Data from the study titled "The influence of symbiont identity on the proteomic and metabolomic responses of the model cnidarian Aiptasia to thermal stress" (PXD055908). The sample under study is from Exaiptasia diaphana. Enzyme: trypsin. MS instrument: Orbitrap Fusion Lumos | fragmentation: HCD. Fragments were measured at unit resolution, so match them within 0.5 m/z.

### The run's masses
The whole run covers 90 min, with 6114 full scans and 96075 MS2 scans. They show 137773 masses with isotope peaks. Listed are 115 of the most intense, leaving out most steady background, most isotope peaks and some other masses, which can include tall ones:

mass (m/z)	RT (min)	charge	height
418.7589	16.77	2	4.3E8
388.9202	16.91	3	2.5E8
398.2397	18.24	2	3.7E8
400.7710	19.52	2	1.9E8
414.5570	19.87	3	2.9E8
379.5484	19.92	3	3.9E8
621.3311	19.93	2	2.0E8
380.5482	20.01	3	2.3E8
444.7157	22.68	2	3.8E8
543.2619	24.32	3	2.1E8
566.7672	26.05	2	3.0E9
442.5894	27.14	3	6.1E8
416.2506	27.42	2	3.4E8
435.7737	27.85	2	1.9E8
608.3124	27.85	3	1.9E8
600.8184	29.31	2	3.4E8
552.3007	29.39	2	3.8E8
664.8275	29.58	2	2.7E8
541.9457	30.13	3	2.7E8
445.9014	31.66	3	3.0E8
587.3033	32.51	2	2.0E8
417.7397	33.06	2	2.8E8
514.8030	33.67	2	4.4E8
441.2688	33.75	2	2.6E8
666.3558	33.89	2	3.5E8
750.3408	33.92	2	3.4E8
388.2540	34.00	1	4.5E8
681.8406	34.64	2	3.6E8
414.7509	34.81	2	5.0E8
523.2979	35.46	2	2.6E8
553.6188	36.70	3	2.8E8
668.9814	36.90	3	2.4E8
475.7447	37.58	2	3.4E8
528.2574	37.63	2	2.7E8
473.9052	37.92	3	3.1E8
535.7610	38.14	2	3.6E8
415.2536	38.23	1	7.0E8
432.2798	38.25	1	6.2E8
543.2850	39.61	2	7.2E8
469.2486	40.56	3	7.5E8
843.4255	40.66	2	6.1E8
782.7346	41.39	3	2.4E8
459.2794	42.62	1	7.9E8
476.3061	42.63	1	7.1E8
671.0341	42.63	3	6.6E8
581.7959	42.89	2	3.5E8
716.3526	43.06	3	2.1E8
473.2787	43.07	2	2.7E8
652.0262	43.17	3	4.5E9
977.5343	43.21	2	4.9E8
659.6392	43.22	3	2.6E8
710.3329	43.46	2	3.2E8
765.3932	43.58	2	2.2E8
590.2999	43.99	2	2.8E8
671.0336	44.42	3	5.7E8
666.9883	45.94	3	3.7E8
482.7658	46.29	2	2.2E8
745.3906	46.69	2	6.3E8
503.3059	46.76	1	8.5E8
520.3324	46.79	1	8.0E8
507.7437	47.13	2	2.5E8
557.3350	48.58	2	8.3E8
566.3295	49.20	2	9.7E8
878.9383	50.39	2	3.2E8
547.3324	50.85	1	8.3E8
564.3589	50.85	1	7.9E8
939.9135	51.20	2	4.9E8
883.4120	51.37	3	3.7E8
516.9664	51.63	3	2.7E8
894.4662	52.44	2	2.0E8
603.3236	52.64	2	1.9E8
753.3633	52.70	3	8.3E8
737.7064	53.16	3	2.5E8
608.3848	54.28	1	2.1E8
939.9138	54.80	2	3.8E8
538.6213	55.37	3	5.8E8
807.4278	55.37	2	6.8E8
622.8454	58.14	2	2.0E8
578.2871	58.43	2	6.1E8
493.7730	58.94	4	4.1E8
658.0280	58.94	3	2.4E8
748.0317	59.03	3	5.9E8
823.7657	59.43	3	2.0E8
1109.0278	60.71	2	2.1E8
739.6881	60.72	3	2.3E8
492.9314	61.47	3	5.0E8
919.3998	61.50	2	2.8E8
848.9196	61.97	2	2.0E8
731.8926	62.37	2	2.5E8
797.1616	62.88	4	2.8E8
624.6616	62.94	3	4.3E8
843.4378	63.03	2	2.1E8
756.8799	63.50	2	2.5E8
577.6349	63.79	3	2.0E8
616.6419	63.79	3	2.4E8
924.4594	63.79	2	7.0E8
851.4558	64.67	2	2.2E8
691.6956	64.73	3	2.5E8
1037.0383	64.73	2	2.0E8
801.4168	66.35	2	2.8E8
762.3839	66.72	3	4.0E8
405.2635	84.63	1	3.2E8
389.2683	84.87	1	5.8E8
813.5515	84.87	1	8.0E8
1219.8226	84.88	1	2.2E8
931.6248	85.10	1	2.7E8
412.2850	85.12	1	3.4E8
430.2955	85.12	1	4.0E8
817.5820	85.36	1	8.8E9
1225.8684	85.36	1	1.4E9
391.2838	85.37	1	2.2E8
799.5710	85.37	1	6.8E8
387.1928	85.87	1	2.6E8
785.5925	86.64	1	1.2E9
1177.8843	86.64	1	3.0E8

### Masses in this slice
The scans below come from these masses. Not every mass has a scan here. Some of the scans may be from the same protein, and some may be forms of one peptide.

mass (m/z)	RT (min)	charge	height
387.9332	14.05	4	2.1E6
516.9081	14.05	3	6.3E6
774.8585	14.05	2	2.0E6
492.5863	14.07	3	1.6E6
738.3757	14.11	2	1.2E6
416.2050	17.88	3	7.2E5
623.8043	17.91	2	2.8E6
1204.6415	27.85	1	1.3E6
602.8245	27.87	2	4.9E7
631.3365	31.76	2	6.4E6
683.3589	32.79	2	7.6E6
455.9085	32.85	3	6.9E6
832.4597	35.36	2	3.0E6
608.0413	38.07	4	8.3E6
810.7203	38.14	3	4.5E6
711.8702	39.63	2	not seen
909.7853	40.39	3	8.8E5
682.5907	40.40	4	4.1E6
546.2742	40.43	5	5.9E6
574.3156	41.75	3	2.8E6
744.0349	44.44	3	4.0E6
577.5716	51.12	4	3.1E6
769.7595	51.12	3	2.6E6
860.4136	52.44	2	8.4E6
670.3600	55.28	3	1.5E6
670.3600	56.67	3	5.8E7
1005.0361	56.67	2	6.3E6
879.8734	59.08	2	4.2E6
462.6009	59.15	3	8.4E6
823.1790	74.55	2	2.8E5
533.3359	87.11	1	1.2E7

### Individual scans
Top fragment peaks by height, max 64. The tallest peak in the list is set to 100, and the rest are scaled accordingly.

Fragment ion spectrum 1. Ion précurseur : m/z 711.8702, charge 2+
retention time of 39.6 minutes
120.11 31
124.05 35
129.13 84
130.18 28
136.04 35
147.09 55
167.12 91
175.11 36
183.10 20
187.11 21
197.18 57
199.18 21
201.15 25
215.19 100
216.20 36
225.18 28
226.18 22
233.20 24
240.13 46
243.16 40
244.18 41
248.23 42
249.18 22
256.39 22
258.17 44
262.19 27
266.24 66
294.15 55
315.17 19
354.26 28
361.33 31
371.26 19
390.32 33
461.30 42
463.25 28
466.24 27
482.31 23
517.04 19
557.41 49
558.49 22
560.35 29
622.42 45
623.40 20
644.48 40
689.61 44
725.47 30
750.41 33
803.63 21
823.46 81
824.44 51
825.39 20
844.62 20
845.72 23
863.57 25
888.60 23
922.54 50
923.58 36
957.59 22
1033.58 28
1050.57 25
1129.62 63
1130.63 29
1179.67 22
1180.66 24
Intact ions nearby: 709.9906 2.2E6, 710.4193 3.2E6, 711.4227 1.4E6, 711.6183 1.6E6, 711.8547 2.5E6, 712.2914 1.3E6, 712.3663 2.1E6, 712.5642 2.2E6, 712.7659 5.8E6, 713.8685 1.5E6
Interpreted peaks: 167.12 a1, 129.13 y1-H2O, 266.24 a2, 1129.62 y12, 147.09 y1, 294.15 b2, 461.30 y5, 390.32 y4, 750.41 b7, 1130.63 y12 iso1, 560.35 y6, 1033.58 b10, 466.24 b4, 262.19 y2, 863.57 b8, 957.59 y10, 844.62 y9, 315.17 y3-H2O
Proposed peptides:
  H[+57.0215]VGDLGNIVAGADK (confidence 0.50)
  [+57.0215]-HVGDLGNIVAGADK (confidence 0.15)
Positional isomers that this scan does not fully resolve.
Source protein: Superoxide dismutase [Cu-Zn] (A0A913WXK9), if the peptide is right

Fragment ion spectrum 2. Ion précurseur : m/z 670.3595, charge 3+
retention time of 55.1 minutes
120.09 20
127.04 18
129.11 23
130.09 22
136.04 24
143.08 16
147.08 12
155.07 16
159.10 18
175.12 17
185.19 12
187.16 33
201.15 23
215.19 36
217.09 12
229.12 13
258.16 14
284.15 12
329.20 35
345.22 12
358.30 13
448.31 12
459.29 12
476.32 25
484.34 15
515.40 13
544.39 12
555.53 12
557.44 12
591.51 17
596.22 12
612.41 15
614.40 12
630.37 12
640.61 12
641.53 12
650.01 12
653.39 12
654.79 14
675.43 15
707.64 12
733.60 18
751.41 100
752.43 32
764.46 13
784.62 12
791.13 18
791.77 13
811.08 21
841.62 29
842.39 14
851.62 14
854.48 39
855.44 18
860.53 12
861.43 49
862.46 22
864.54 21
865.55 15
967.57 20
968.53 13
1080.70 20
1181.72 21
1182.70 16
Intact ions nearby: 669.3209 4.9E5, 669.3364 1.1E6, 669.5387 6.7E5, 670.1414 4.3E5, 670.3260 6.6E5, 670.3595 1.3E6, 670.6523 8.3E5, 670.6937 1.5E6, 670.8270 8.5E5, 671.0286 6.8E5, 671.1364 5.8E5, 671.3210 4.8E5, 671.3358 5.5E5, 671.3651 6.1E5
Interpreted peaks: 854.48 y8, 215.19 b2, 187.16 a2, 841.62 y16^2, 1181.72 y11, 967.57 y9, 1080.70 y10, 733.60 y14^2, 855.44 y8 iso1, 791.13 y15^2, 175.12 y1, 591.51 y11^2, 1182.70 y11 iso1, 484.34 y9^2, 968.53 y9 iso1, 544.39 b5, 345.22 y3
Proposed peptides:
  VDITDGQVTLLGEHSVIGR (confidence 0.99)
Source protein: Superoxide dismutase [Cu-Zn] (A0A913WXK9)

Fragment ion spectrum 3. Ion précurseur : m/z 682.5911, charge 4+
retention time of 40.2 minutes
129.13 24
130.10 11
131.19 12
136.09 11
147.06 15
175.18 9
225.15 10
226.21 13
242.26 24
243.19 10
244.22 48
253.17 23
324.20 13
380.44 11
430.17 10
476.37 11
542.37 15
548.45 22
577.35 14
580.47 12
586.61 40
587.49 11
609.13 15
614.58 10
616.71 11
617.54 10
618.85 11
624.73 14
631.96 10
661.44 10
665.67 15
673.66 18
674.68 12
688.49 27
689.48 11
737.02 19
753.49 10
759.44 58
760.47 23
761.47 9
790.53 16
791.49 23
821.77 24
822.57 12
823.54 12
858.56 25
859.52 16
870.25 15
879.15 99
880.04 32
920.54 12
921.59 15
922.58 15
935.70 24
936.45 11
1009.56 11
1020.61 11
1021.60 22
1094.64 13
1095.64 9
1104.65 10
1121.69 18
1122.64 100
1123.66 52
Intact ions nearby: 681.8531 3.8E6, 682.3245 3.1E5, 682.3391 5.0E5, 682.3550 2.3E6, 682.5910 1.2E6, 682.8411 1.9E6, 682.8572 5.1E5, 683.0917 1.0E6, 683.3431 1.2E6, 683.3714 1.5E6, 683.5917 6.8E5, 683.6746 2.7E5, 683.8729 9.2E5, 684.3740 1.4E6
Interpreted peaks: 879.15 b17^2, 759.44 y8, 586.61 b17^3, 688.49 y7, 858.56 y9, 129.13 y1-H2O, 821.77 b16^2, 935.70 b18^2, 760.47 y8 iso1, 253.17 b2, 737.02 b14^2, 859.52 y9 iso1, 147.06 y1, 324.20 b3, 1020.61 b20^2, 380.44 y8^2, 689.48 y7 iso1, 225.15 a2
Proposed peptides:
  DHAGPEDADRHVGDLGNIVAGADKVAK (confidence 0.90)
Source protein: Superoxide dismutase [Cu-Zn] (A0A913WXK9)

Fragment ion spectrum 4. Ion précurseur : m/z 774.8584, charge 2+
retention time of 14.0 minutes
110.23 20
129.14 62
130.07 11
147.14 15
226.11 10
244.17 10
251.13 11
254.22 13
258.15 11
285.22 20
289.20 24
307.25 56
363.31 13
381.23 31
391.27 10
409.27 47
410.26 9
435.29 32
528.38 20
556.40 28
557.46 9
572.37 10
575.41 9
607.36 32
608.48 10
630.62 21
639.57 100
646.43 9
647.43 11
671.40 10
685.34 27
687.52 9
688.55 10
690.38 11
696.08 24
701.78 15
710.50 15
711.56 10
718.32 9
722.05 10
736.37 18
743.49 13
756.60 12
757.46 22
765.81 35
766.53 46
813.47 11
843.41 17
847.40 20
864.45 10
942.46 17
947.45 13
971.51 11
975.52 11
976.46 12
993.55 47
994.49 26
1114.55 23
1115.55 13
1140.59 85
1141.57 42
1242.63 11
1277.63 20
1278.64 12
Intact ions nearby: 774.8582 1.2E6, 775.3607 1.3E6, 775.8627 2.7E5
Interpreted peaks: 639.57 y10^2, 1140.59 y9, 129.14 y1-H2O, 307.25 y2, 993.55 y8, 409.27 b4, 1141.57 y9 iso1, 765.81 precursor-H2O^2, 435.29 y3, 607.36 y5, 381.23 a4, 556.40 b5, 685.34 b6, 994.49 y8 iso1, 289.20 y2-H2O, 696.08 y11^2, 1114.55 b10, 528.38 a5, 1277.63 y10, 110.23 imm H, 847.40 y7-NH3, 736.37 y6, 942.46 b8, 147.14 y1, 254.22 b3-H2O, 1115.55 b10 iso1, 1278.64 y10 iso1, 976.46 y8-NH3, 1242.63 b11, 971.51 a9, 975.52 y8-H2O, 813.47 b7, 608.48 y5 iso1, 864.45 y7, 391.27 b4-H2O, 244.17 a3, 557.46 b5 iso1, 410.26 b4 iso1
Proposed peptides:
  GTIHFEQEGDKC[+57.0215]K (confidence 0.99)
Source protein: Superoxide dismutase [Cu-Zn] (A0A913WXK9)

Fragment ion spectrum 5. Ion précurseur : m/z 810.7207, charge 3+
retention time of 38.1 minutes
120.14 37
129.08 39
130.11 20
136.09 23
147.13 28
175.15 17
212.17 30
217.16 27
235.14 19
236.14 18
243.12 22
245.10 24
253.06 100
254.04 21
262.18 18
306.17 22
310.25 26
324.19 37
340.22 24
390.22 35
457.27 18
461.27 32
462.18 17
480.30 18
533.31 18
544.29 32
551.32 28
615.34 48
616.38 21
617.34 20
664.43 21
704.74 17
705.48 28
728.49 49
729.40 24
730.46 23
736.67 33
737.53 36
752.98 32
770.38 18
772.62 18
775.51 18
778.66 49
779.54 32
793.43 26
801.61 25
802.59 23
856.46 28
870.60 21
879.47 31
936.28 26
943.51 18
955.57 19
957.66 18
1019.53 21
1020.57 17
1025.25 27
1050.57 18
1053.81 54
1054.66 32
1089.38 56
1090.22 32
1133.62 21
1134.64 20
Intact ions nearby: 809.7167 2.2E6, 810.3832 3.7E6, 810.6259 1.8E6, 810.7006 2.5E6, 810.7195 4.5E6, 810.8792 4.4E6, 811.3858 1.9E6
Interpreted peaks: 253.06 b2, 1089.38 y22^2, 1053.81 y21^2, 129.08 y1-H2O, 324.19 b3, 390.22 y4, 736.67 b14^2, 461.27 y5, 147.13 y1, 1025.25 y20^2, 793.43 b8 or b15^2, 245.10 y2-NH3, 306.17 b3-H2O, 235.14 b2-H2O, 262.18 y2, 770.38 y8-NH3, 957.66 y10
Proposed peptides:
  DHAGPEDADRHVGDLGNIVAGADK as its M+1 isotope (confidence 0.90)
Source protein: Superoxide dismutase [Cu-Zn] (A0A913WXK9)

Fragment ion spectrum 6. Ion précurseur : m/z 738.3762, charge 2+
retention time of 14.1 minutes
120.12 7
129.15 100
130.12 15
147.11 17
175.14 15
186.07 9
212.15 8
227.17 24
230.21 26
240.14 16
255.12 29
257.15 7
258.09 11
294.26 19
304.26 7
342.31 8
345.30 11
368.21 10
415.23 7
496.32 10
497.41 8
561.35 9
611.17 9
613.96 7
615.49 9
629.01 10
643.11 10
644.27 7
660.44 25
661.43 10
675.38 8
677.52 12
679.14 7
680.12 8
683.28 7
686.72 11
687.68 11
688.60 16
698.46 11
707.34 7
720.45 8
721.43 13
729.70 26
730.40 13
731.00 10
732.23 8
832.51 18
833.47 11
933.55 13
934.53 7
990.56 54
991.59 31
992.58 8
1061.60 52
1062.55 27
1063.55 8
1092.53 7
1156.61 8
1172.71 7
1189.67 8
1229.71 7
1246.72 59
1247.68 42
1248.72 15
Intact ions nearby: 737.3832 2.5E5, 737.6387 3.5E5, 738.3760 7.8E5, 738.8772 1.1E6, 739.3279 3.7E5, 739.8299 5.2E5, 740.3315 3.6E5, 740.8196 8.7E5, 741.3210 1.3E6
Interpreted peaks: 1246.72 y13, 990.56 y10, 1061.60 y11, 1247.68 y13 iso1, 991.59 y10 iso1, 1062.55 y11 iso1, 729.70 precursor-H2O^2, 230.21 b2, 660.44 y6, 832.51 y8, 175.14 y1, 933.55 y9, 833.47 y8 iso1, 345.30 y3, 661.43 y6 iso1, 561.35 y5, 212.15 b2-H2O, 1189.67 y12, 679.14 y14-H2O^2, 1172.71 y12-NH3, 1229.71 y13-NH3, 683.28 b8-H2O, 257.15 y2-NH3, 934.53 y9 iso1, 415.23 b4
Proposed peptides:
  TKGQAGTGDVSEAVR (confidence 0.99)
Source protein: pyridoxal 5'-phosphate synthase (glutamine hydrolyzing) (A0A913XTY1)

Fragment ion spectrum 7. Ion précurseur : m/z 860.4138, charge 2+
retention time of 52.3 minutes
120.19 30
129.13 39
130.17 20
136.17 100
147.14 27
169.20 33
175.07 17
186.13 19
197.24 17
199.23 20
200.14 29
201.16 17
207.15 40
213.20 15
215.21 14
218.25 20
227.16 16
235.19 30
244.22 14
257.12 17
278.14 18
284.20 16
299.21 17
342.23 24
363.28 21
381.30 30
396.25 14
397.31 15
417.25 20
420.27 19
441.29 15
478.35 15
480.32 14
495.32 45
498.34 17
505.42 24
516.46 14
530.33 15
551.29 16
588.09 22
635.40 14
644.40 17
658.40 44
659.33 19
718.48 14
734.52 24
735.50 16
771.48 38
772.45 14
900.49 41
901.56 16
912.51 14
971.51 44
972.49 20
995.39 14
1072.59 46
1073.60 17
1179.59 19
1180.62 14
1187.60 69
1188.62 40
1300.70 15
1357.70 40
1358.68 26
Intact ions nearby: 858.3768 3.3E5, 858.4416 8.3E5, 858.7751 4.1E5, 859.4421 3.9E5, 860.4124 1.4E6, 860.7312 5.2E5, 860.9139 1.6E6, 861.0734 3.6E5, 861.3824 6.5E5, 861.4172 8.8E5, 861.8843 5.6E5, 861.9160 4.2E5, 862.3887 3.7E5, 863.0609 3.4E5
Interpreted peaks: 1187.60 y10, 1072.59 y9, 495.32 y4, 658.40 y5, 971.51 y8, 900.49 y7, 207.15 a2, 1188.62 y10 iso1, 1357.70 y12, 129.13 y1-H2O, 771.48 y6, 381.30 y3, 235.19 b2, 200.14 y2-H2O, 147.14 y1, 1358.68 y12 iso1, 505.42 a5, 363.28 b3 or y3-H2O, 218.25 y2, 972.49 y8 iso1, 659.33 y5 iso1, 420.27 b4, 1073.60 y9 iso1, 901.56 y7 iso1, 1300.70 y11, 772.45 y6 iso1
Proposed peptides:
  YAQGLDTAELYNYAK (confidence 0.99)
Source protein: pyridoxal 5'-phosphate synthase (glutamine hydrolyzing) (A0A913XTY1)

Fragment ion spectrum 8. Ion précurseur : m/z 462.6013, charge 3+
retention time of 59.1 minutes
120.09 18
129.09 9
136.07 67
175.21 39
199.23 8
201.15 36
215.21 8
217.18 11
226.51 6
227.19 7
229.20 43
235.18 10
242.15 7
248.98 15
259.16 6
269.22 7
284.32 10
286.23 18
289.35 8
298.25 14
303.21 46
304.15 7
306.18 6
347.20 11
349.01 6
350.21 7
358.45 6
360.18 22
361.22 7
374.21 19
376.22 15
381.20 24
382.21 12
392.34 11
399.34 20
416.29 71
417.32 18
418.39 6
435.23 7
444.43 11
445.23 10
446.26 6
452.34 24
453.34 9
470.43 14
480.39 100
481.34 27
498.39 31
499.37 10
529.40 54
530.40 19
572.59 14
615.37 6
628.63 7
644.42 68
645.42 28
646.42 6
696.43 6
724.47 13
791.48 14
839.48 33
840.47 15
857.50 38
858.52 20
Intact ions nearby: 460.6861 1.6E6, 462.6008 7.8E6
Interpreted peaks: 480.39 b4-H2O, 416.29 y3, 644.42 y5, 529.40 y4, 303.21 y2, 175.21 y1, 857.50 b7, 839.48 b7-H2O, 498.39 b4, 645.42 y5 iso1, 858.52 b7 iso1, 399.34 b3, 530.40 y4 iso1, 286.23 y2-NH3, 120.09 imm F, 417.32 y3 iso1, 840.47 b7-H2O iso1, 298.25 b5^2, 791.48 y6, 572.59 y9^2, 724.47 b6-H2O, 499.37 b4 iso1, 215.21 a2, 289.35 b5-H2O^2
Proposed peptides:
  ELRVPFDLLQR (confidence 0.99)
Source protein: pyridoxal 5'-phosphate synthase (glutamine hydrolyzing) (A0A913XTY1)

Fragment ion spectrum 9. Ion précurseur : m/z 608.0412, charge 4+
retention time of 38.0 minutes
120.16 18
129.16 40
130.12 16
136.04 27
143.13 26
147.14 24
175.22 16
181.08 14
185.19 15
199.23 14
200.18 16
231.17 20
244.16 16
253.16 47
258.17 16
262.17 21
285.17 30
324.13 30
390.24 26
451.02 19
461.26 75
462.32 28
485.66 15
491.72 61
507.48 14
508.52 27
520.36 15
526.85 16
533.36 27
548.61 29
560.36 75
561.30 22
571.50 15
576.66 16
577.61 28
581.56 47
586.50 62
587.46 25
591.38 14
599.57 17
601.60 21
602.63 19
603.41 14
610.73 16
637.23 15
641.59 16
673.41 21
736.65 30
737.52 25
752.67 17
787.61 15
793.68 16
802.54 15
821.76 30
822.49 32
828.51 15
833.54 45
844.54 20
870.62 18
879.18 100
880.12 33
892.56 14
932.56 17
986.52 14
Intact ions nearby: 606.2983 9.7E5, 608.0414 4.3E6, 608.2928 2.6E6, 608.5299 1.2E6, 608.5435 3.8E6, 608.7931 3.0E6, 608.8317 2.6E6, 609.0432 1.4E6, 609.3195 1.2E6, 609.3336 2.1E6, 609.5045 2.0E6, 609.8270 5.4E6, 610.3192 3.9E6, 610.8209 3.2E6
Compared with scan 3, the neutral mass is about 298.20 Da lighter. Shared peaks include scan 3's b2, b3, b17^2, b17^3 and y1. Shifted by that mass: scan 3's y7 to 390.24 (y4 here), y8 to 461.26 (y5 here), y9 to 560.36 (y6 here).
Interpreted peaks: 879.18 b17^2, 461.26 y5, 560.36 y6, 586.50 b17^3, 491.72 b14^3, 253.16 b2, 129.16 y1-H2O, 324.13 b3, 462.32 y5 iso1, 390.24 y4, 147.14 y1, 561.30 y6 iso1, 673.41 y7, 262.17 y2, 844.54 y9, 793.68 b15^2, 244.16 y2-H2O, 787.61 y8
Proposed peptides:
  DHAGPEDADRHVGDLGNIVAGADK (confidence 0.99)
Source protein: Superoxide dismutase [Cu-Zn] (A0A913WXK9)

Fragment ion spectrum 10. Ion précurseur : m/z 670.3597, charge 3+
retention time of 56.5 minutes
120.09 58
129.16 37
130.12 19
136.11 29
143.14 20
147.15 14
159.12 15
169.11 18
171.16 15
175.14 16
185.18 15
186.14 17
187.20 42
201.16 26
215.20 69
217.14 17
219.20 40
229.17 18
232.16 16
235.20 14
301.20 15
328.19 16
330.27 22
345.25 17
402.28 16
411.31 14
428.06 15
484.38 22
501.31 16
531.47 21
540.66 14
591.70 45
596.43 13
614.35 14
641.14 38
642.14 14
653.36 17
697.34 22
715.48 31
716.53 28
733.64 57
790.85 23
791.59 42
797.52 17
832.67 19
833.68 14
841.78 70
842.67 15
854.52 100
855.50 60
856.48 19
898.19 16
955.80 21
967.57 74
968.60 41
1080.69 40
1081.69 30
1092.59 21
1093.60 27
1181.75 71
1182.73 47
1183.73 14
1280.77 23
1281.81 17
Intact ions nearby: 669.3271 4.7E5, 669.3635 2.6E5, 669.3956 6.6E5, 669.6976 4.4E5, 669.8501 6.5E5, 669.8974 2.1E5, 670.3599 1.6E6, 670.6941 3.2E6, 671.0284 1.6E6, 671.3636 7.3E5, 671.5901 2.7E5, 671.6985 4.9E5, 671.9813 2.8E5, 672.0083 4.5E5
Same precursor as scan 2. The peaks in common include that scan's y9, y9^2, y10, y11, y11^2, y14^2, y15^2 and y16^2.
Interpreted peaks: 854.52 y8, 967.57 y9, 1181.75 y11, 841.78 y16^2, 215.20 b2, 855.50 y8 iso1, 733.64 y14^2, 1182.73 y11 iso1, 591.70 y11^2, 187.20 a2, 968.60 y9 iso1, 1080.69 y10, 641.14 y12^2, 1081.69 y10 iso1, 790.85 y15^2, 1280.77 y12, 484.38 y9^2, 531.47 y5, 955.80 y18^2, 345.25 y3, 1281.81 y12 iso1, 797.52 y7, 898.19 y17^2, 232.16 y2, 175.14 y1, 328.19 b3, 428.06 y8^2 or y12^3, 411.31 b4-H2O
Proposed peptides:
  VDITDGQVTLLGEHSVIGR (confidence 0.99)
Source protein: Superoxide dismutase [Cu-Zn] (A0A913WXK9)

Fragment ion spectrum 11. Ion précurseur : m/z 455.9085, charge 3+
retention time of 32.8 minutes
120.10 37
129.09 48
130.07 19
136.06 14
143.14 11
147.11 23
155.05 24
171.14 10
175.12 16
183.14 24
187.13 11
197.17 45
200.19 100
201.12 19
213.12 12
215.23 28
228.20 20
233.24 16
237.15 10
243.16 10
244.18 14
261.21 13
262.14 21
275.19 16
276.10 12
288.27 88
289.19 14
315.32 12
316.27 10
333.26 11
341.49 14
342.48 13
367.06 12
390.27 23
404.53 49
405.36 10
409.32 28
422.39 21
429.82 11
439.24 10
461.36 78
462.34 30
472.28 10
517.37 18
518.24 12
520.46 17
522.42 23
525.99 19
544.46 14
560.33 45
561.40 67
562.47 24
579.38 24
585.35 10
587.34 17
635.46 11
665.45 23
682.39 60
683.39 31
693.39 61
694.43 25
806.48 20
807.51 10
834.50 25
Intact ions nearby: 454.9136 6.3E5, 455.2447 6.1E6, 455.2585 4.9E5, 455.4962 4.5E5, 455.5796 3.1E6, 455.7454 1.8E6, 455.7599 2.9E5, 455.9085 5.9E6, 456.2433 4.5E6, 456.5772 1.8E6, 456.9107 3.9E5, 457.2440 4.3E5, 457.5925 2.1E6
Compared with scan 9, this peptide measures about 1063.43 Da lighter. Shared peaks include that scan's y1, y2, y4, y5 and y6.
Interpreted peaks: 461.36 y5, 561.40 b6-H2O, 693.39 b7, 129.09 y1-H2O, 560.33 y6, 462.34 y5 iso1, 409.32 b4, 694.43 b7 iso1, 562.47 b6-H2O iso1, 579.38 b6, 147.11 y1, 522.42 b5, 390.27 y4, 262.14 y2, 806.48 b8, 517.37 b11^2, 244.18 y2-H2O, 333.26 y3, 807.51 b8 iso1, 237.15 b2
Proposed peptides:
  HVGDLGNIVAGADK (confidence 0.99)
Source protein: Superoxide dismutase [Cu-Zn] (A0A913WXK9)

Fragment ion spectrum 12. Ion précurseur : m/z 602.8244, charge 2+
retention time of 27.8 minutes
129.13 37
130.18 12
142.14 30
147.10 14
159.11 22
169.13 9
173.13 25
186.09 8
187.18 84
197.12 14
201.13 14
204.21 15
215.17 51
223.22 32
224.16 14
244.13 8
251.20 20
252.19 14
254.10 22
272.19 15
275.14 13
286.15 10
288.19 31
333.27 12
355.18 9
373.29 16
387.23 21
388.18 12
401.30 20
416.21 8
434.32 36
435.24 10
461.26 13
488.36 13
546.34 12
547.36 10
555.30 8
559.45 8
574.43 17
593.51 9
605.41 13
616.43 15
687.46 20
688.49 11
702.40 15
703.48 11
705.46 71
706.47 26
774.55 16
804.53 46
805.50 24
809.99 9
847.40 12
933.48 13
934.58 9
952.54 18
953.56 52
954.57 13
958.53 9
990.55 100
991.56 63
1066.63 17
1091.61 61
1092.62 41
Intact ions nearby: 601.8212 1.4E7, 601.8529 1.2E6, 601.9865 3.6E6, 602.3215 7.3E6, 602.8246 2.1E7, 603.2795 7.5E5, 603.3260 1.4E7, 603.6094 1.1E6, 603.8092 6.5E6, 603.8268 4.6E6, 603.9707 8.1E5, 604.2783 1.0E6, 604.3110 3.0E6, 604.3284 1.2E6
Interpreted peaks: 990.55 y10, 187.18 a2, 705.46 y7, 991.56 y10 iso1, 1091.61 y11, 215.17 b2, 804.53 y8, 1092.62 y11 iso1, 129.13 y1-H2O, 434.32 y4, 706.47 y7 iso1, 805.50 y8 iso1, 687.46 y7-H2O, 401.30 b4, 373.29 a4, 204.21 y2, 272.19 b3, 147.10 y1, 197.12 b2-H2O, 933.48 y9, 333.27 y3, 546.34 y11^2, 688.49 y7-H2O iso1, 435.24 y4 iso1, 547.36 y5, 934.58 y9 iso1
Proposed peptides:
  ITGEVTGLTEGK (confidence 0.99)
Source protein: Superoxide dismutase [Cu-Zn] (A0A913WXK9)

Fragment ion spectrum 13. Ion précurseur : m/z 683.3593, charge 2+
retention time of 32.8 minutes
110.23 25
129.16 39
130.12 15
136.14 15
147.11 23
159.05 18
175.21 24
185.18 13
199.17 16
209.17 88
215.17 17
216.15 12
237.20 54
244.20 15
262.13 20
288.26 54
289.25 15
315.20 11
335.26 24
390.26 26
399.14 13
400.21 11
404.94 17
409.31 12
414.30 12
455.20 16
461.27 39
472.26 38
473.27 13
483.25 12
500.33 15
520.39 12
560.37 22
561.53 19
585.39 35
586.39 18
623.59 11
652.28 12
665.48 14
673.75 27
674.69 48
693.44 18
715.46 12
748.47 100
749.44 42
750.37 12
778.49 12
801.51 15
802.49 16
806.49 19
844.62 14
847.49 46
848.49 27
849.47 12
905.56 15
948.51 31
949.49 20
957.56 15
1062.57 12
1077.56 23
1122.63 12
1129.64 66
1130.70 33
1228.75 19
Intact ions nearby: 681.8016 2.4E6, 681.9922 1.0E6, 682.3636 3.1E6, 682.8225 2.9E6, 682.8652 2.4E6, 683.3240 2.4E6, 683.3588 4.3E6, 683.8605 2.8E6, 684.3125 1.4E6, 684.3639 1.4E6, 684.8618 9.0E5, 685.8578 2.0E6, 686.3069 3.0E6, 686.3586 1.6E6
The same neutral mass as scan 11, at another charge and at about the same time. The peaks in common include scan 11's b4, b7, b8, y1, y2, y4, y5 and y6.
Interpreted peaks: 209.17 a2, 1129.64 y12, 237.20 b2, 674.69 precursor-H2O^2, 461.27 y5, 129.16 y1-H2O, 1130.70 y12 iso1, 390.26 y4, 147.11 y1, 560.37 y6, 262.13 y2, 1228.75 y13, 806.49 b8, 693.44 b7, 244.20 y2-H2O, 905.56 b9, 957.56 y10, 844.62 y9, 409.31 b4, 778.49 a8, 315.20 y3-H2O
Proposed peptides:
  HVGDLGNIVAGADK (confidence 0.99)
Source protein: Superoxide dismutase [Cu-Zn] (A0A913WXK9)

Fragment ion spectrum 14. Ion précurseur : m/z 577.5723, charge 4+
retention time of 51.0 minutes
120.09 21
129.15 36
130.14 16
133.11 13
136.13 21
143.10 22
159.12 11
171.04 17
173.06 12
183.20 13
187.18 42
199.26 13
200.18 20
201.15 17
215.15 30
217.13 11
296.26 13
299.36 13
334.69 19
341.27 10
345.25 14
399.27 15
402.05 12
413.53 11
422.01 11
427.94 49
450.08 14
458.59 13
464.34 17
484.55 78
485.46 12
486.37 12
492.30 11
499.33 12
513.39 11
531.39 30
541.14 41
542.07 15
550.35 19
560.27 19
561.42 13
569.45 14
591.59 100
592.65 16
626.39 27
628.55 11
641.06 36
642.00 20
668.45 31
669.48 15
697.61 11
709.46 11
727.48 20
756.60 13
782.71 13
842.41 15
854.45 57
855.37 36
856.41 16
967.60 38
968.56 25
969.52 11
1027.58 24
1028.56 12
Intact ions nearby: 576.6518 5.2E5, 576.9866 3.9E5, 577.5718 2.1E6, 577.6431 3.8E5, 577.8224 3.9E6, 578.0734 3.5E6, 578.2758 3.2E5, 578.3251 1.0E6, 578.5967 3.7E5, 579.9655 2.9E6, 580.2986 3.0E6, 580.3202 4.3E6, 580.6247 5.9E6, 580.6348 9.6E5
Compared with scan 10, the neutral mass is about 298.20 Da heavier. Shared peaks include that scan's y3, y5, y8, y9, y9^2, y11^2 and y12^2. Moved by the same mass: scan 10's b3 to 626.39 (b6 here).
Interpreted peaks: 591.59 y11^2, 484.55 y9^2, 854.45 y8, 427.94 y12^3 or y8^2, 541.14 y10^2, 967.60 y9, 641.06 y12^2, 855.37 y8 iso1, 668.45 y6, 215.15 y2-NH3, 531.39 y5, 626.39 b6, 968.56 y9 iso1, 1027.58 b10, 727.48 b7 or b14^2, 334.69 y6^2, 669.48 y6 iso1, 399.27 y7^2, 842.41 b8, 345.25 y3, 299.36 b3, 1028.56 b10 iso1, 709.46 b7-H2O, 513.39 b5 or y5-H2O
Proposed peptides:
  VAKVDITDGQVTLLGEHSVIGR (confidence 0.99)
Source protein: Superoxide dismutase [Cu-Zn] (A0A913WXK9)

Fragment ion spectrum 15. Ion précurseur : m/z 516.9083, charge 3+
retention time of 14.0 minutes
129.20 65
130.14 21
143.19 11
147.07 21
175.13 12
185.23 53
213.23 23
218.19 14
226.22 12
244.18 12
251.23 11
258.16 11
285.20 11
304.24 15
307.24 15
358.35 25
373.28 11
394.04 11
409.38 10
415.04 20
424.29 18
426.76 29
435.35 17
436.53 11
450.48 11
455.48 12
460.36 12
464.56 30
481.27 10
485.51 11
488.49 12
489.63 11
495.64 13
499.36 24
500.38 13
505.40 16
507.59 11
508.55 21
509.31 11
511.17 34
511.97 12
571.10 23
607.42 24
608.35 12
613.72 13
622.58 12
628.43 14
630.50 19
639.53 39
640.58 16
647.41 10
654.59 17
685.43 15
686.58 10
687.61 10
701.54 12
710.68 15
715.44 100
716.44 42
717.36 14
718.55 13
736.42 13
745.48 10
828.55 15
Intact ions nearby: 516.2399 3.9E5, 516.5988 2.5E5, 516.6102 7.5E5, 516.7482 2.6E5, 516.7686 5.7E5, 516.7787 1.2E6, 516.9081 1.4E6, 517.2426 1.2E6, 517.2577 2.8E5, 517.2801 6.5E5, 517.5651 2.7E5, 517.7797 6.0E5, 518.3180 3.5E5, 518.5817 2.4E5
The same neutral mass as scan 4, at another charge and at about the same time. Shared peaks include scan 4's b4, b6, y1, y2, y3, y5, y6 and y10^2.
Interpreted peaks: 129.20 y1-H2O, 639.53 y10^2, 511.17 precursor-H2O^3, 607.42 y5, 571.10 y9^2, 147.07 y1, 435.35 y3, 307.24 y2, 685.43 b6, 736.42 y6, 244.18 a3, 608.35 y5 iso1, 409.38 b4
Proposed peptides:
  GTIHFEQEGDKC[+57.0215]K (confidence 0.99)
Source protein: Superoxide dismutase [Cu-Zn] (A0A913WXK9)

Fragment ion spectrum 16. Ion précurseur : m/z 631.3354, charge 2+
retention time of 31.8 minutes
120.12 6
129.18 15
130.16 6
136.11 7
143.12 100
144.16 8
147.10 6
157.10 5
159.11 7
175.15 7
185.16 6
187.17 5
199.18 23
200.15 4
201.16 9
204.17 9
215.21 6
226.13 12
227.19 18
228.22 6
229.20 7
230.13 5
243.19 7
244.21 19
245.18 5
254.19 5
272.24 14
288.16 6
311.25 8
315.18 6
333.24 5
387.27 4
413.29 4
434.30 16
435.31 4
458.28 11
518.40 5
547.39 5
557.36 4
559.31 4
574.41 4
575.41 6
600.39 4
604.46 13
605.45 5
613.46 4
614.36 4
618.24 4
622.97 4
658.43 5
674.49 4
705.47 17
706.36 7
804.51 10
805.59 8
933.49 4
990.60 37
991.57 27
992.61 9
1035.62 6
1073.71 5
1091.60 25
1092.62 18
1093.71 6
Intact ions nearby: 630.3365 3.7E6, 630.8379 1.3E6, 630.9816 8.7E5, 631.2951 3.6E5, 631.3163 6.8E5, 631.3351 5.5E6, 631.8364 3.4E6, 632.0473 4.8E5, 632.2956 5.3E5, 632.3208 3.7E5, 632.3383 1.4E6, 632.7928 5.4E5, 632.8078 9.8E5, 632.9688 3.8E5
Compared with scan 12, the neutral mass is about 57.02 Da heavier. The peaks in common include that scan's y3, y4, y5, y7, y8, y9, y10 and y11. Shifted by that mass: that scan's b2 to 272.24, b4 to 458.28.
Interpreted peaks: 143.12 a1, 990.60 y10, 991.57 y10 iso1, 1091.60 y11, 244.21 a2, 1092.62 y11 iso1, 705.47 y7, 434.30 y4, 129.18 y1-H2O, 272.24 b2, 604.46 y6, 458.28 b4, 804.51 y8, 204.17 y2, 311.25 b3-H2O, 706.36 y7 iso1, 147.10 y1, 315.18 y3-H2O, 187.17 y2-NH3, 658.43 b6, 333.24 y3, 605.45 y6 iso1, 1073.71 y11-H2O, 254.19 b2-H2O, 547.39 y5, 933.49 y9, 557.36 b5, 435.31 y4 iso1
Proposed peptides:
  [+57.0215]-ITGEVTGLTEGK (confidence 0.65)
Source protein: Superoxide dismutase [Cu-Zn] (A0A913WXK9), if the peptide is right

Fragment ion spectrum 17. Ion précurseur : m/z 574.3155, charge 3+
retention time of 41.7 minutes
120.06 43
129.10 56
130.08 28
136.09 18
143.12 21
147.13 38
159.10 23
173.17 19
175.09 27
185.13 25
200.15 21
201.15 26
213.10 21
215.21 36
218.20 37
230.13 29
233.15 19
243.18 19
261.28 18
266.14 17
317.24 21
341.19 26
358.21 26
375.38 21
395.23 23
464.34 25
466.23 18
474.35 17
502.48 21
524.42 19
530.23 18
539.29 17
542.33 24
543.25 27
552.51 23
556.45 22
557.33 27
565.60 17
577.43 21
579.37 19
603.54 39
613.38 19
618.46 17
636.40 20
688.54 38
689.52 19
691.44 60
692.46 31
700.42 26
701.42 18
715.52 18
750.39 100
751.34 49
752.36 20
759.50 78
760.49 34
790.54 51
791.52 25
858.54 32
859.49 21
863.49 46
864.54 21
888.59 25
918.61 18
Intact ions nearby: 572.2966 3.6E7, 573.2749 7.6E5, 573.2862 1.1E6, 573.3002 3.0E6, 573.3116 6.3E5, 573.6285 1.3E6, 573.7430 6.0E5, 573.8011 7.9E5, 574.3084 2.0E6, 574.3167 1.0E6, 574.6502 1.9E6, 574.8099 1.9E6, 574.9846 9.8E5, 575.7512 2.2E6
Interpreted peaks: 750.39 b7, 759.50 y8, 129.10 y1-H2O, 751.34 b7 iso1, 863.49 b8, 688.54 y7, 147.13 y1, 218.20 y2, 760.49 y8 iso1, 858.54 y9, 201.15 y2-NH3, 542.33 y5-H2O, 200.15 y2-H2O, 859.49 y9 iso1, 864.54 b8 iso1, 317.24 y3, 636.40 b6, 613.38 y6-H2O, 579.37 b5, 689.52 y7 iso1, 466.23 b4, 266.14 a2
Proposed peptides:
  [+57.0215]-HVGDLGNIVAGADKVAK (confidence 0.45)
  H[+57.0215]VGDLGNIVAGADKVAK (confidence 0.20)
Positional isomers that this scan does not fully resolve.
Source protein: Superoxide dismutase [Cu-Zn] (A0A913WXK9), if the peptide is right

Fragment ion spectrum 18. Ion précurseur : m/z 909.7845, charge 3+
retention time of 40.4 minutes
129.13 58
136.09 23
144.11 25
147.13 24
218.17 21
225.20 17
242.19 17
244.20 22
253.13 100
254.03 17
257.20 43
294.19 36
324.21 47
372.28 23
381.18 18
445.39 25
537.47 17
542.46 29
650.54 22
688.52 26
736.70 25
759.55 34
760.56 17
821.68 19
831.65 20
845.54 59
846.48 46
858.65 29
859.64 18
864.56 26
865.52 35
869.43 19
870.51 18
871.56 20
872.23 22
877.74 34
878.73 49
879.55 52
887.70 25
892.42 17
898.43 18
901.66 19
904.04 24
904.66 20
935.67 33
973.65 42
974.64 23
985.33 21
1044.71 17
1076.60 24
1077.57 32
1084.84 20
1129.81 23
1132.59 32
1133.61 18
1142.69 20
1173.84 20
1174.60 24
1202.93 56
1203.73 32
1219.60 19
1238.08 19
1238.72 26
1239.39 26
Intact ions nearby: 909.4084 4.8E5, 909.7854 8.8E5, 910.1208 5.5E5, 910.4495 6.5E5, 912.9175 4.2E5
Same neutral mass as scan 3, in a different charge state and at about the same time. Recurring here: scan 3's b2, b3, b17^2, b18^2, y1, y7, y8 and y9.
Interpreted peaks: 253.13 b2, 129.13 y1-H2O, 1202.93 y24^2, 878.73 b17^2, 324.21 b3, 759.55 y8, 935.67 b18^2, 542.46 y5-H2O, 858.65 y9, 688.52 y7, 445.39 y4, 904.04 precursor-H2O^3, 147.13 y1, 1174.60 y23^2, 218.17 y2, 985.33 b19^2, 1084.84 b22^2, 871.56 y26^3, 1142.69 y12, 1238.08 y25^2, 901.66 y18-H2O^2, 381.18 b4, 859.64 y9 iso1, 760.56 y8 iso1, 225.20 a2
Proposed peptides:
  DHAGPEDADRHVGDLGNIVAGADKVAK (confidence 0.99)
Source protein: Superoxide dismutase [Cu-Zn] (A0A913WXK9)

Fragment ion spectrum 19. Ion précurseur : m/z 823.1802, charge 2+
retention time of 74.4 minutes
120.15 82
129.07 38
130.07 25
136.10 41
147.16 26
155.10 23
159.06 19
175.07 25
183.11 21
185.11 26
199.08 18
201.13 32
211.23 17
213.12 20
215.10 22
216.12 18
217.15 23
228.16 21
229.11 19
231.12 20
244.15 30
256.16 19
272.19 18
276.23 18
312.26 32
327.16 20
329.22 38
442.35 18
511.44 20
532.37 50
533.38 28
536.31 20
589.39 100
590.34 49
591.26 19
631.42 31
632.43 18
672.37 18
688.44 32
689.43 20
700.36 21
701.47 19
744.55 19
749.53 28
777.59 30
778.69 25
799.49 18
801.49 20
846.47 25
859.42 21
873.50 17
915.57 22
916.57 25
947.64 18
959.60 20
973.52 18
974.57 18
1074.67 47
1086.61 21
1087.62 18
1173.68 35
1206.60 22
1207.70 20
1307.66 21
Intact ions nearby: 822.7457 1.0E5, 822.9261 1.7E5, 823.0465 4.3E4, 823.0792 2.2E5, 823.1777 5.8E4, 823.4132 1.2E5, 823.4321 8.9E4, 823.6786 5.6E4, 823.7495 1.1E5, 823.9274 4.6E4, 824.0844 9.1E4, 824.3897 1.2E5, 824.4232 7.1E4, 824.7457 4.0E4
Interpreted peaks: no ion series assigned
Proposed peptides: unidentified

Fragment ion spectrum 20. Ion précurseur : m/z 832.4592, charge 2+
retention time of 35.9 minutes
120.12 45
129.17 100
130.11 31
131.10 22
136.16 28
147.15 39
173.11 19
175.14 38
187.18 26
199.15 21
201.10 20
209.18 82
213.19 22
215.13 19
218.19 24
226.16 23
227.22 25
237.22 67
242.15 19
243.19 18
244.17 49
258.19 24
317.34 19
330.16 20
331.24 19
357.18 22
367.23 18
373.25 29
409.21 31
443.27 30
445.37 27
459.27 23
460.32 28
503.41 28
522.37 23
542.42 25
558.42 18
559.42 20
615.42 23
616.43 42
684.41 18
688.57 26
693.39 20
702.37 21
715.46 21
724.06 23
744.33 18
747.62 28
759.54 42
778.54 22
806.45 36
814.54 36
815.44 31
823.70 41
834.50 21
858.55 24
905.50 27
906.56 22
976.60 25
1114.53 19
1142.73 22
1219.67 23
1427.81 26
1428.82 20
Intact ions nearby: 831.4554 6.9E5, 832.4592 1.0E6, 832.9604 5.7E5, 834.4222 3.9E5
Compared with scan 13, this peptide measures about 298.20 Da heavier. Shared peaks include scan 13's b2, b4, b7, b8, b9 and y1. Shifted by that mass: scan 13's y4 to 688.57 (y7 here), y5 to 759.54 (y8 here), y6 to 858.55 (y9 here), y9 to 1142.73 (y12 here), y12 to 1427.81 (y15 here).
Interpreted peaks: 129.17 y1-H2O, 209.18 a2, 237.22 b2, 759.54 y8, 823.70 precursor-H2O^2, 147.15 y1, 806.45 b8, 409.21 b4, 905.50 b9, 445.37 y4, 688.57 y7, 1427.81 y15, 976.60 b10, 542.42 y5-H2O, 218.19 y2, 858.55 y9, 1219.67 b13, 724.06 b15^2, 522.37 b5, 1142.73 y12, 201.10 y2-NH3, 693.39 b7, 317.34 y3
Proposed peptides:
  HVGDLGNIVAGADKVAK (confidence 0.99)
Source protein: Superoxide dismutase [Cu-Zn] (A0A913WXK9)

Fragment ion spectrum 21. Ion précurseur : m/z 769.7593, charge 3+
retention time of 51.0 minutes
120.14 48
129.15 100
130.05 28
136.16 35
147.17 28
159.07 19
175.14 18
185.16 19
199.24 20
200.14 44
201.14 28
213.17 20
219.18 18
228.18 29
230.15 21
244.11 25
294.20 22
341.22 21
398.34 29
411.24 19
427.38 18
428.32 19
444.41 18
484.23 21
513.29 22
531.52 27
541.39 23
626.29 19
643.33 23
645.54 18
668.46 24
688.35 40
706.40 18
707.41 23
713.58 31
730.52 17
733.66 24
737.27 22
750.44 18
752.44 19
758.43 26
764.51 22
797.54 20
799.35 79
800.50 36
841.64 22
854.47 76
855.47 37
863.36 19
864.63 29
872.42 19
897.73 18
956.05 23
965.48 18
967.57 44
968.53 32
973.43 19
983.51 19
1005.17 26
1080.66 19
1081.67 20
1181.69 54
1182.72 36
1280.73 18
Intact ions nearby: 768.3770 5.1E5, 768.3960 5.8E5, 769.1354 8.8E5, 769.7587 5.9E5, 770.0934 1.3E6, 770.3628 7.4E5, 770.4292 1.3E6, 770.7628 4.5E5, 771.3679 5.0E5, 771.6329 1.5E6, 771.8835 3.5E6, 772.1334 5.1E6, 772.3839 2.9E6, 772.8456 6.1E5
The same neutral mass as scan 14, at another charge and at about the same time. Shared peaks include that scan's b6, y6, y8 and y9.
Interpreted peaks: 854.47 y8, 1181.69 y11, 200.14 b4^2, 967.57 y9, 855.47 y8 iso1, 1182.72 y11 iso1, 968.53 y9 iso1, 398.34 b4, 1005.17 y19^2, 733.66 y14^2, 668.46 y6, 513.29 b5, 841.64 y16^2, 797.54 y7, 1080.66 y10, 626.29 b6, 1280.73 y12, 444.41 y4, 175.14 y1
Proposed peptides:
  VAKVDITDGQVTLLGEHSVIGR (confidence 0.99)
Source protein: Superoxide dismutase [Cu-Zn] (A0A913WXK9)

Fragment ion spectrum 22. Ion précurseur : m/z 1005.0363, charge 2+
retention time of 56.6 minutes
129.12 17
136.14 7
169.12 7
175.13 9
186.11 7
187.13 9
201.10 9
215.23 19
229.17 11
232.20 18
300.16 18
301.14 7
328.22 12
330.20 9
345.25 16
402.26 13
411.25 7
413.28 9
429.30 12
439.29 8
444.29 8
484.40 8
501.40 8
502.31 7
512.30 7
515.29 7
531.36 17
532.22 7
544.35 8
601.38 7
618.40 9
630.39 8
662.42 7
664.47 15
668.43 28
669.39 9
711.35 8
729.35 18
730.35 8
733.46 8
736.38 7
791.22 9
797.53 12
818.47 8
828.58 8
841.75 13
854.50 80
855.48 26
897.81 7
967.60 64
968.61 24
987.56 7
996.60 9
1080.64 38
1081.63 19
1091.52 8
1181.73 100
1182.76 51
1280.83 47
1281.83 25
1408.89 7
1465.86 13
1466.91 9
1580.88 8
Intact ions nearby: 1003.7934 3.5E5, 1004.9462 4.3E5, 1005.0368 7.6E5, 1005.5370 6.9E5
The same neutral mass as scan 10, at another charge and at about the same time. The peaks in common include that scan's y9, y9^2, y10, y11, y12, y14^2, y15^2 and y16^2.
Interpreted peaks: 1181.73 y11, 854.50 y8, 967.60 y9, 1182.76 y11 iso1, 1280.83 y12, 1080.64 y10, 668.43 y6, 855.48 y8 iso1, 1281.83 y12 iso1, 968.61 y9 iso1, 215.23 b2, 1081.63 y10 iso1, 729.35 b7, 232.20 y2, 300.16 a3, 531.36 y5, 345.25 y3, 1465.86 y14, 841.75 y16^2, 429.30 b4, 797.53 y7, 328.22 b3, 669.39 y6 iso1, 791.22 y15^2, 1466.91 y14 iso1, 175.13 y1, 187.13 a2, 730.35 b7 iso1, 444.29 y4, 828.58 b8, 544.35 b5, 733.46 y14^2, 484.40 y9^2, 1580.88 y15, 711.35 b7-H2O, 1408.89 y13, 411.25 b4-H2O, 601.38 b6, 532.22 y5 iso1
Proposed peptides:
  VDITDGQVTLLGEHSVIGR (confidence 0.99)
Source protein: Superoxide dismutase [Cu-Zn] (A0A913WXK9)

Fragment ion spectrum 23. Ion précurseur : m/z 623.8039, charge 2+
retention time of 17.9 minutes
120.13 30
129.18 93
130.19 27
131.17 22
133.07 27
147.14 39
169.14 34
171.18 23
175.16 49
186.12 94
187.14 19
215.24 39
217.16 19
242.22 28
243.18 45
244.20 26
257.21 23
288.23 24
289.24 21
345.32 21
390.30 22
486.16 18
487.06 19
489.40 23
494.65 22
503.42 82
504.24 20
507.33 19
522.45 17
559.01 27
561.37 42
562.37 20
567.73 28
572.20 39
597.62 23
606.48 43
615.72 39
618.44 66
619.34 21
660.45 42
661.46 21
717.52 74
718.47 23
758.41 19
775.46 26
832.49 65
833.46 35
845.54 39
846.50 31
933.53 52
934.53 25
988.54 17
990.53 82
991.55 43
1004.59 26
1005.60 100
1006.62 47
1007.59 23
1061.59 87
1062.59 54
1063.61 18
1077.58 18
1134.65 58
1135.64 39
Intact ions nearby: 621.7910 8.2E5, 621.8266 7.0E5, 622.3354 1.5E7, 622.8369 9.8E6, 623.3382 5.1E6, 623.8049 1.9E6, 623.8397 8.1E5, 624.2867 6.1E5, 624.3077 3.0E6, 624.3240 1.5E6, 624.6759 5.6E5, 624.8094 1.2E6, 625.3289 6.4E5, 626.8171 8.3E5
Against scan 6, this peptide measures about 229.14 Da lighter. Shared peaks include scan 6's y1, y3, y5, y6, y8, y9, y10 and y11. Shifted by that mass: that scan's b4 to 186.12 (b2 here).
Interpreted peaks: 186.12 b2, 1061.59 y11, 990.53 y10, 832.49 y8, 1062.59 y11 iso1, 933.53 y9, 175.16 y1, 991.55 y10 iso1, 660.45 y6, 561.37 y5, 833.46 y8 iso1, 169.14 b2-NH3, 775.46 y7, 934.53 y9 iso1, 257.21 b3, 661.46 y6 iso1, 345.32 y3, 562.37 y5 iso1, 758.41 y7-NH3, 522.45 y11-H2O^2
Proposed peptides:
  GQAGTGDVSEAVR (confidence 0.99)
Source protein: pyridoxal 5'-phosphate synthase (glutamine hydrolyzing) (A0A913XTY1)

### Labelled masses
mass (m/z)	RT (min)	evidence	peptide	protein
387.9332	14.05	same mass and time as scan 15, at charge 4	GTIHFEQEGDKC[+57.0215]K	Superoxide dismutase [Cu-Zn] (A0A913WXK9)
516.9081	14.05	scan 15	GTIHFEQEGDKC[+57.0215]K	Superoxide dismutase [Cu-Zn] (A0A913WXK9)
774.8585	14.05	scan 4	GTIHFEQEGDKC[+57.0215]K	Superoxide dismutase [Cu-Zn] (A0A913WXK9)
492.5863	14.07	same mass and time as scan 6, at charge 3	TKGQAGTGDVSEAVR	pyridoxal 5'-phosphate synthase (glutamine hydrolyzing) (A0A913XTY1)
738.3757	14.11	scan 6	TKGQAGTGDVSEAVR	pyridoxal 5'-phosphate synthase (glutamine hydrolyzing) (A0A913XTY1)
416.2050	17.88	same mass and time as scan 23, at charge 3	GQAGTGDVSEAVR	pyridoxal 5'-phosphate synthase (glutamine hydrolyzing) (A0A913XTY1)
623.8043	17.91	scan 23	GQAGTGDVSEAVR	pyridoxal 5'-phosphate synthase (glutamine hydrolyzing) (A0A913XTY1)
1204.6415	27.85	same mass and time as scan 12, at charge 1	ITGEVTGLTEGK	Superoxide dismutase [Cu-Zn] (A0A913WXK9)
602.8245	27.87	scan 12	ITGEVTGLTEGK	Superoxide dismutase [Cu-Zn] (A0A913WXK9)
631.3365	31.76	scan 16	[+57.0215]-ITGEVTGLTEGK (uncertain)	Superoxide dismutase [Cu-Zn] (A0A913WXK9), if the peptide is right
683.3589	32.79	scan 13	HVGDLGNIVAGADK	Superoxide dismutase [Cu-Zn] (A0A913WXK9)
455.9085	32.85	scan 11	HVGDLGNIVAGADK	Superoxide dismutase [Cu-Zn] (A0A913WXK9)
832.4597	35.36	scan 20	HVGDLGNIVAGADKVAK	Superoxide dismutase [Cu-Zn] (A0A913WXK9)
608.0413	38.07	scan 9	DHAGPEDADRHVGDLGNIVAGADK	Superoxide dismutase [Cu-Zn] (A0A913WXK9)
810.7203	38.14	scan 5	DHAGPEDADRHVGDLGNIVAGADK as its M+1 isotope	Superoxide dismutase [Cu-Zn] (A0A913WXK9)
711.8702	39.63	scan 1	H[+57.0215]VGDLGNIVAGADK (uncertain)	Superoxide dismutase [Cu-Zn] (A0A913WXK9), if the peptide is right
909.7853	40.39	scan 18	DHAGPEDADRHVGDLGNIVAGADKVAK	Superoxide dismutase [Cu-Zn] (A0A913WXK9)
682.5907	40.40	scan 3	DHAGPEDADRHVGDLGNIVAGADKVAK	Superoxide dismutase [Cu-Zn] (A0A913WXK9)
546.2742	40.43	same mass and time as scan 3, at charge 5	DHAGPEDADRHVGDLGNIVAGADKVAK	Superoxide dismutase [Cu-Zn] (A0A913WXK9)
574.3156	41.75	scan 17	[+57.0215]-HVGDLGNIVAGADKVAK (only a guess)	Superoxide dismutase [Cu-Zn] (A0A913WXK9), if the peptide is right
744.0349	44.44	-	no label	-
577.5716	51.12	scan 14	VAKVDITDGQVTLLGEHSVIGR	Superoxide dismutase [Cu-Zn] (A0A913WXK9)
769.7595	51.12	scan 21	VAKVDITDGQVTLLGEHSVIGR	Superoxide dismutase [Cu-Zn] (A0A913WXK9)
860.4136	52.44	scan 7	YAQGLDTAELYNYAK	pyridoxal 5'-phosphate synthase (glutamine hydrolyzing) (A0A913XTY1)
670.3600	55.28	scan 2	VDITDGQVTLLGEHSVIGR	Superoxide dismutase [Cu-Zn] (A0A913WXK9)
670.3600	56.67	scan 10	VDITDGQVTLLGEHSVIGR	Superoxide dismutase [Cu-Zn] (A0A913WXK9)
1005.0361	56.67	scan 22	VDITDGQVTLLGEHSVIGR	Superoxide dismutase [Cu-Zn] (A0A913WXK9)
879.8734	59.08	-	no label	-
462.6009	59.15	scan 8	ELRVPFDLLQR	pyridoxal 5'-phosphate synthase (glutamine hydrolyzing) (A0A913XTY1)
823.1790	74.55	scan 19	no label	-
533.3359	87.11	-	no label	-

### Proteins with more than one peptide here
- Scans 2, 3, 4, 5, 9, 10, 11, 12, 13, 14, 15, 18, 20, 21 and 22: 8 peptides of Superoxide dismutase [Cu-Zn] (A0A913WXK9). These scans cover residues 15-39 and 67-112 of its 150 residues. Scans 1, 16 and 17 may belong here too.
- Scans 6, 7, 8 and 23: 4 peptides of pyridoxal 5'-phosphate synthase (glutamine hydrolyzing) (A0A913XTY1). These scans cover residues 255-269 and 280-305 of its 394 residues.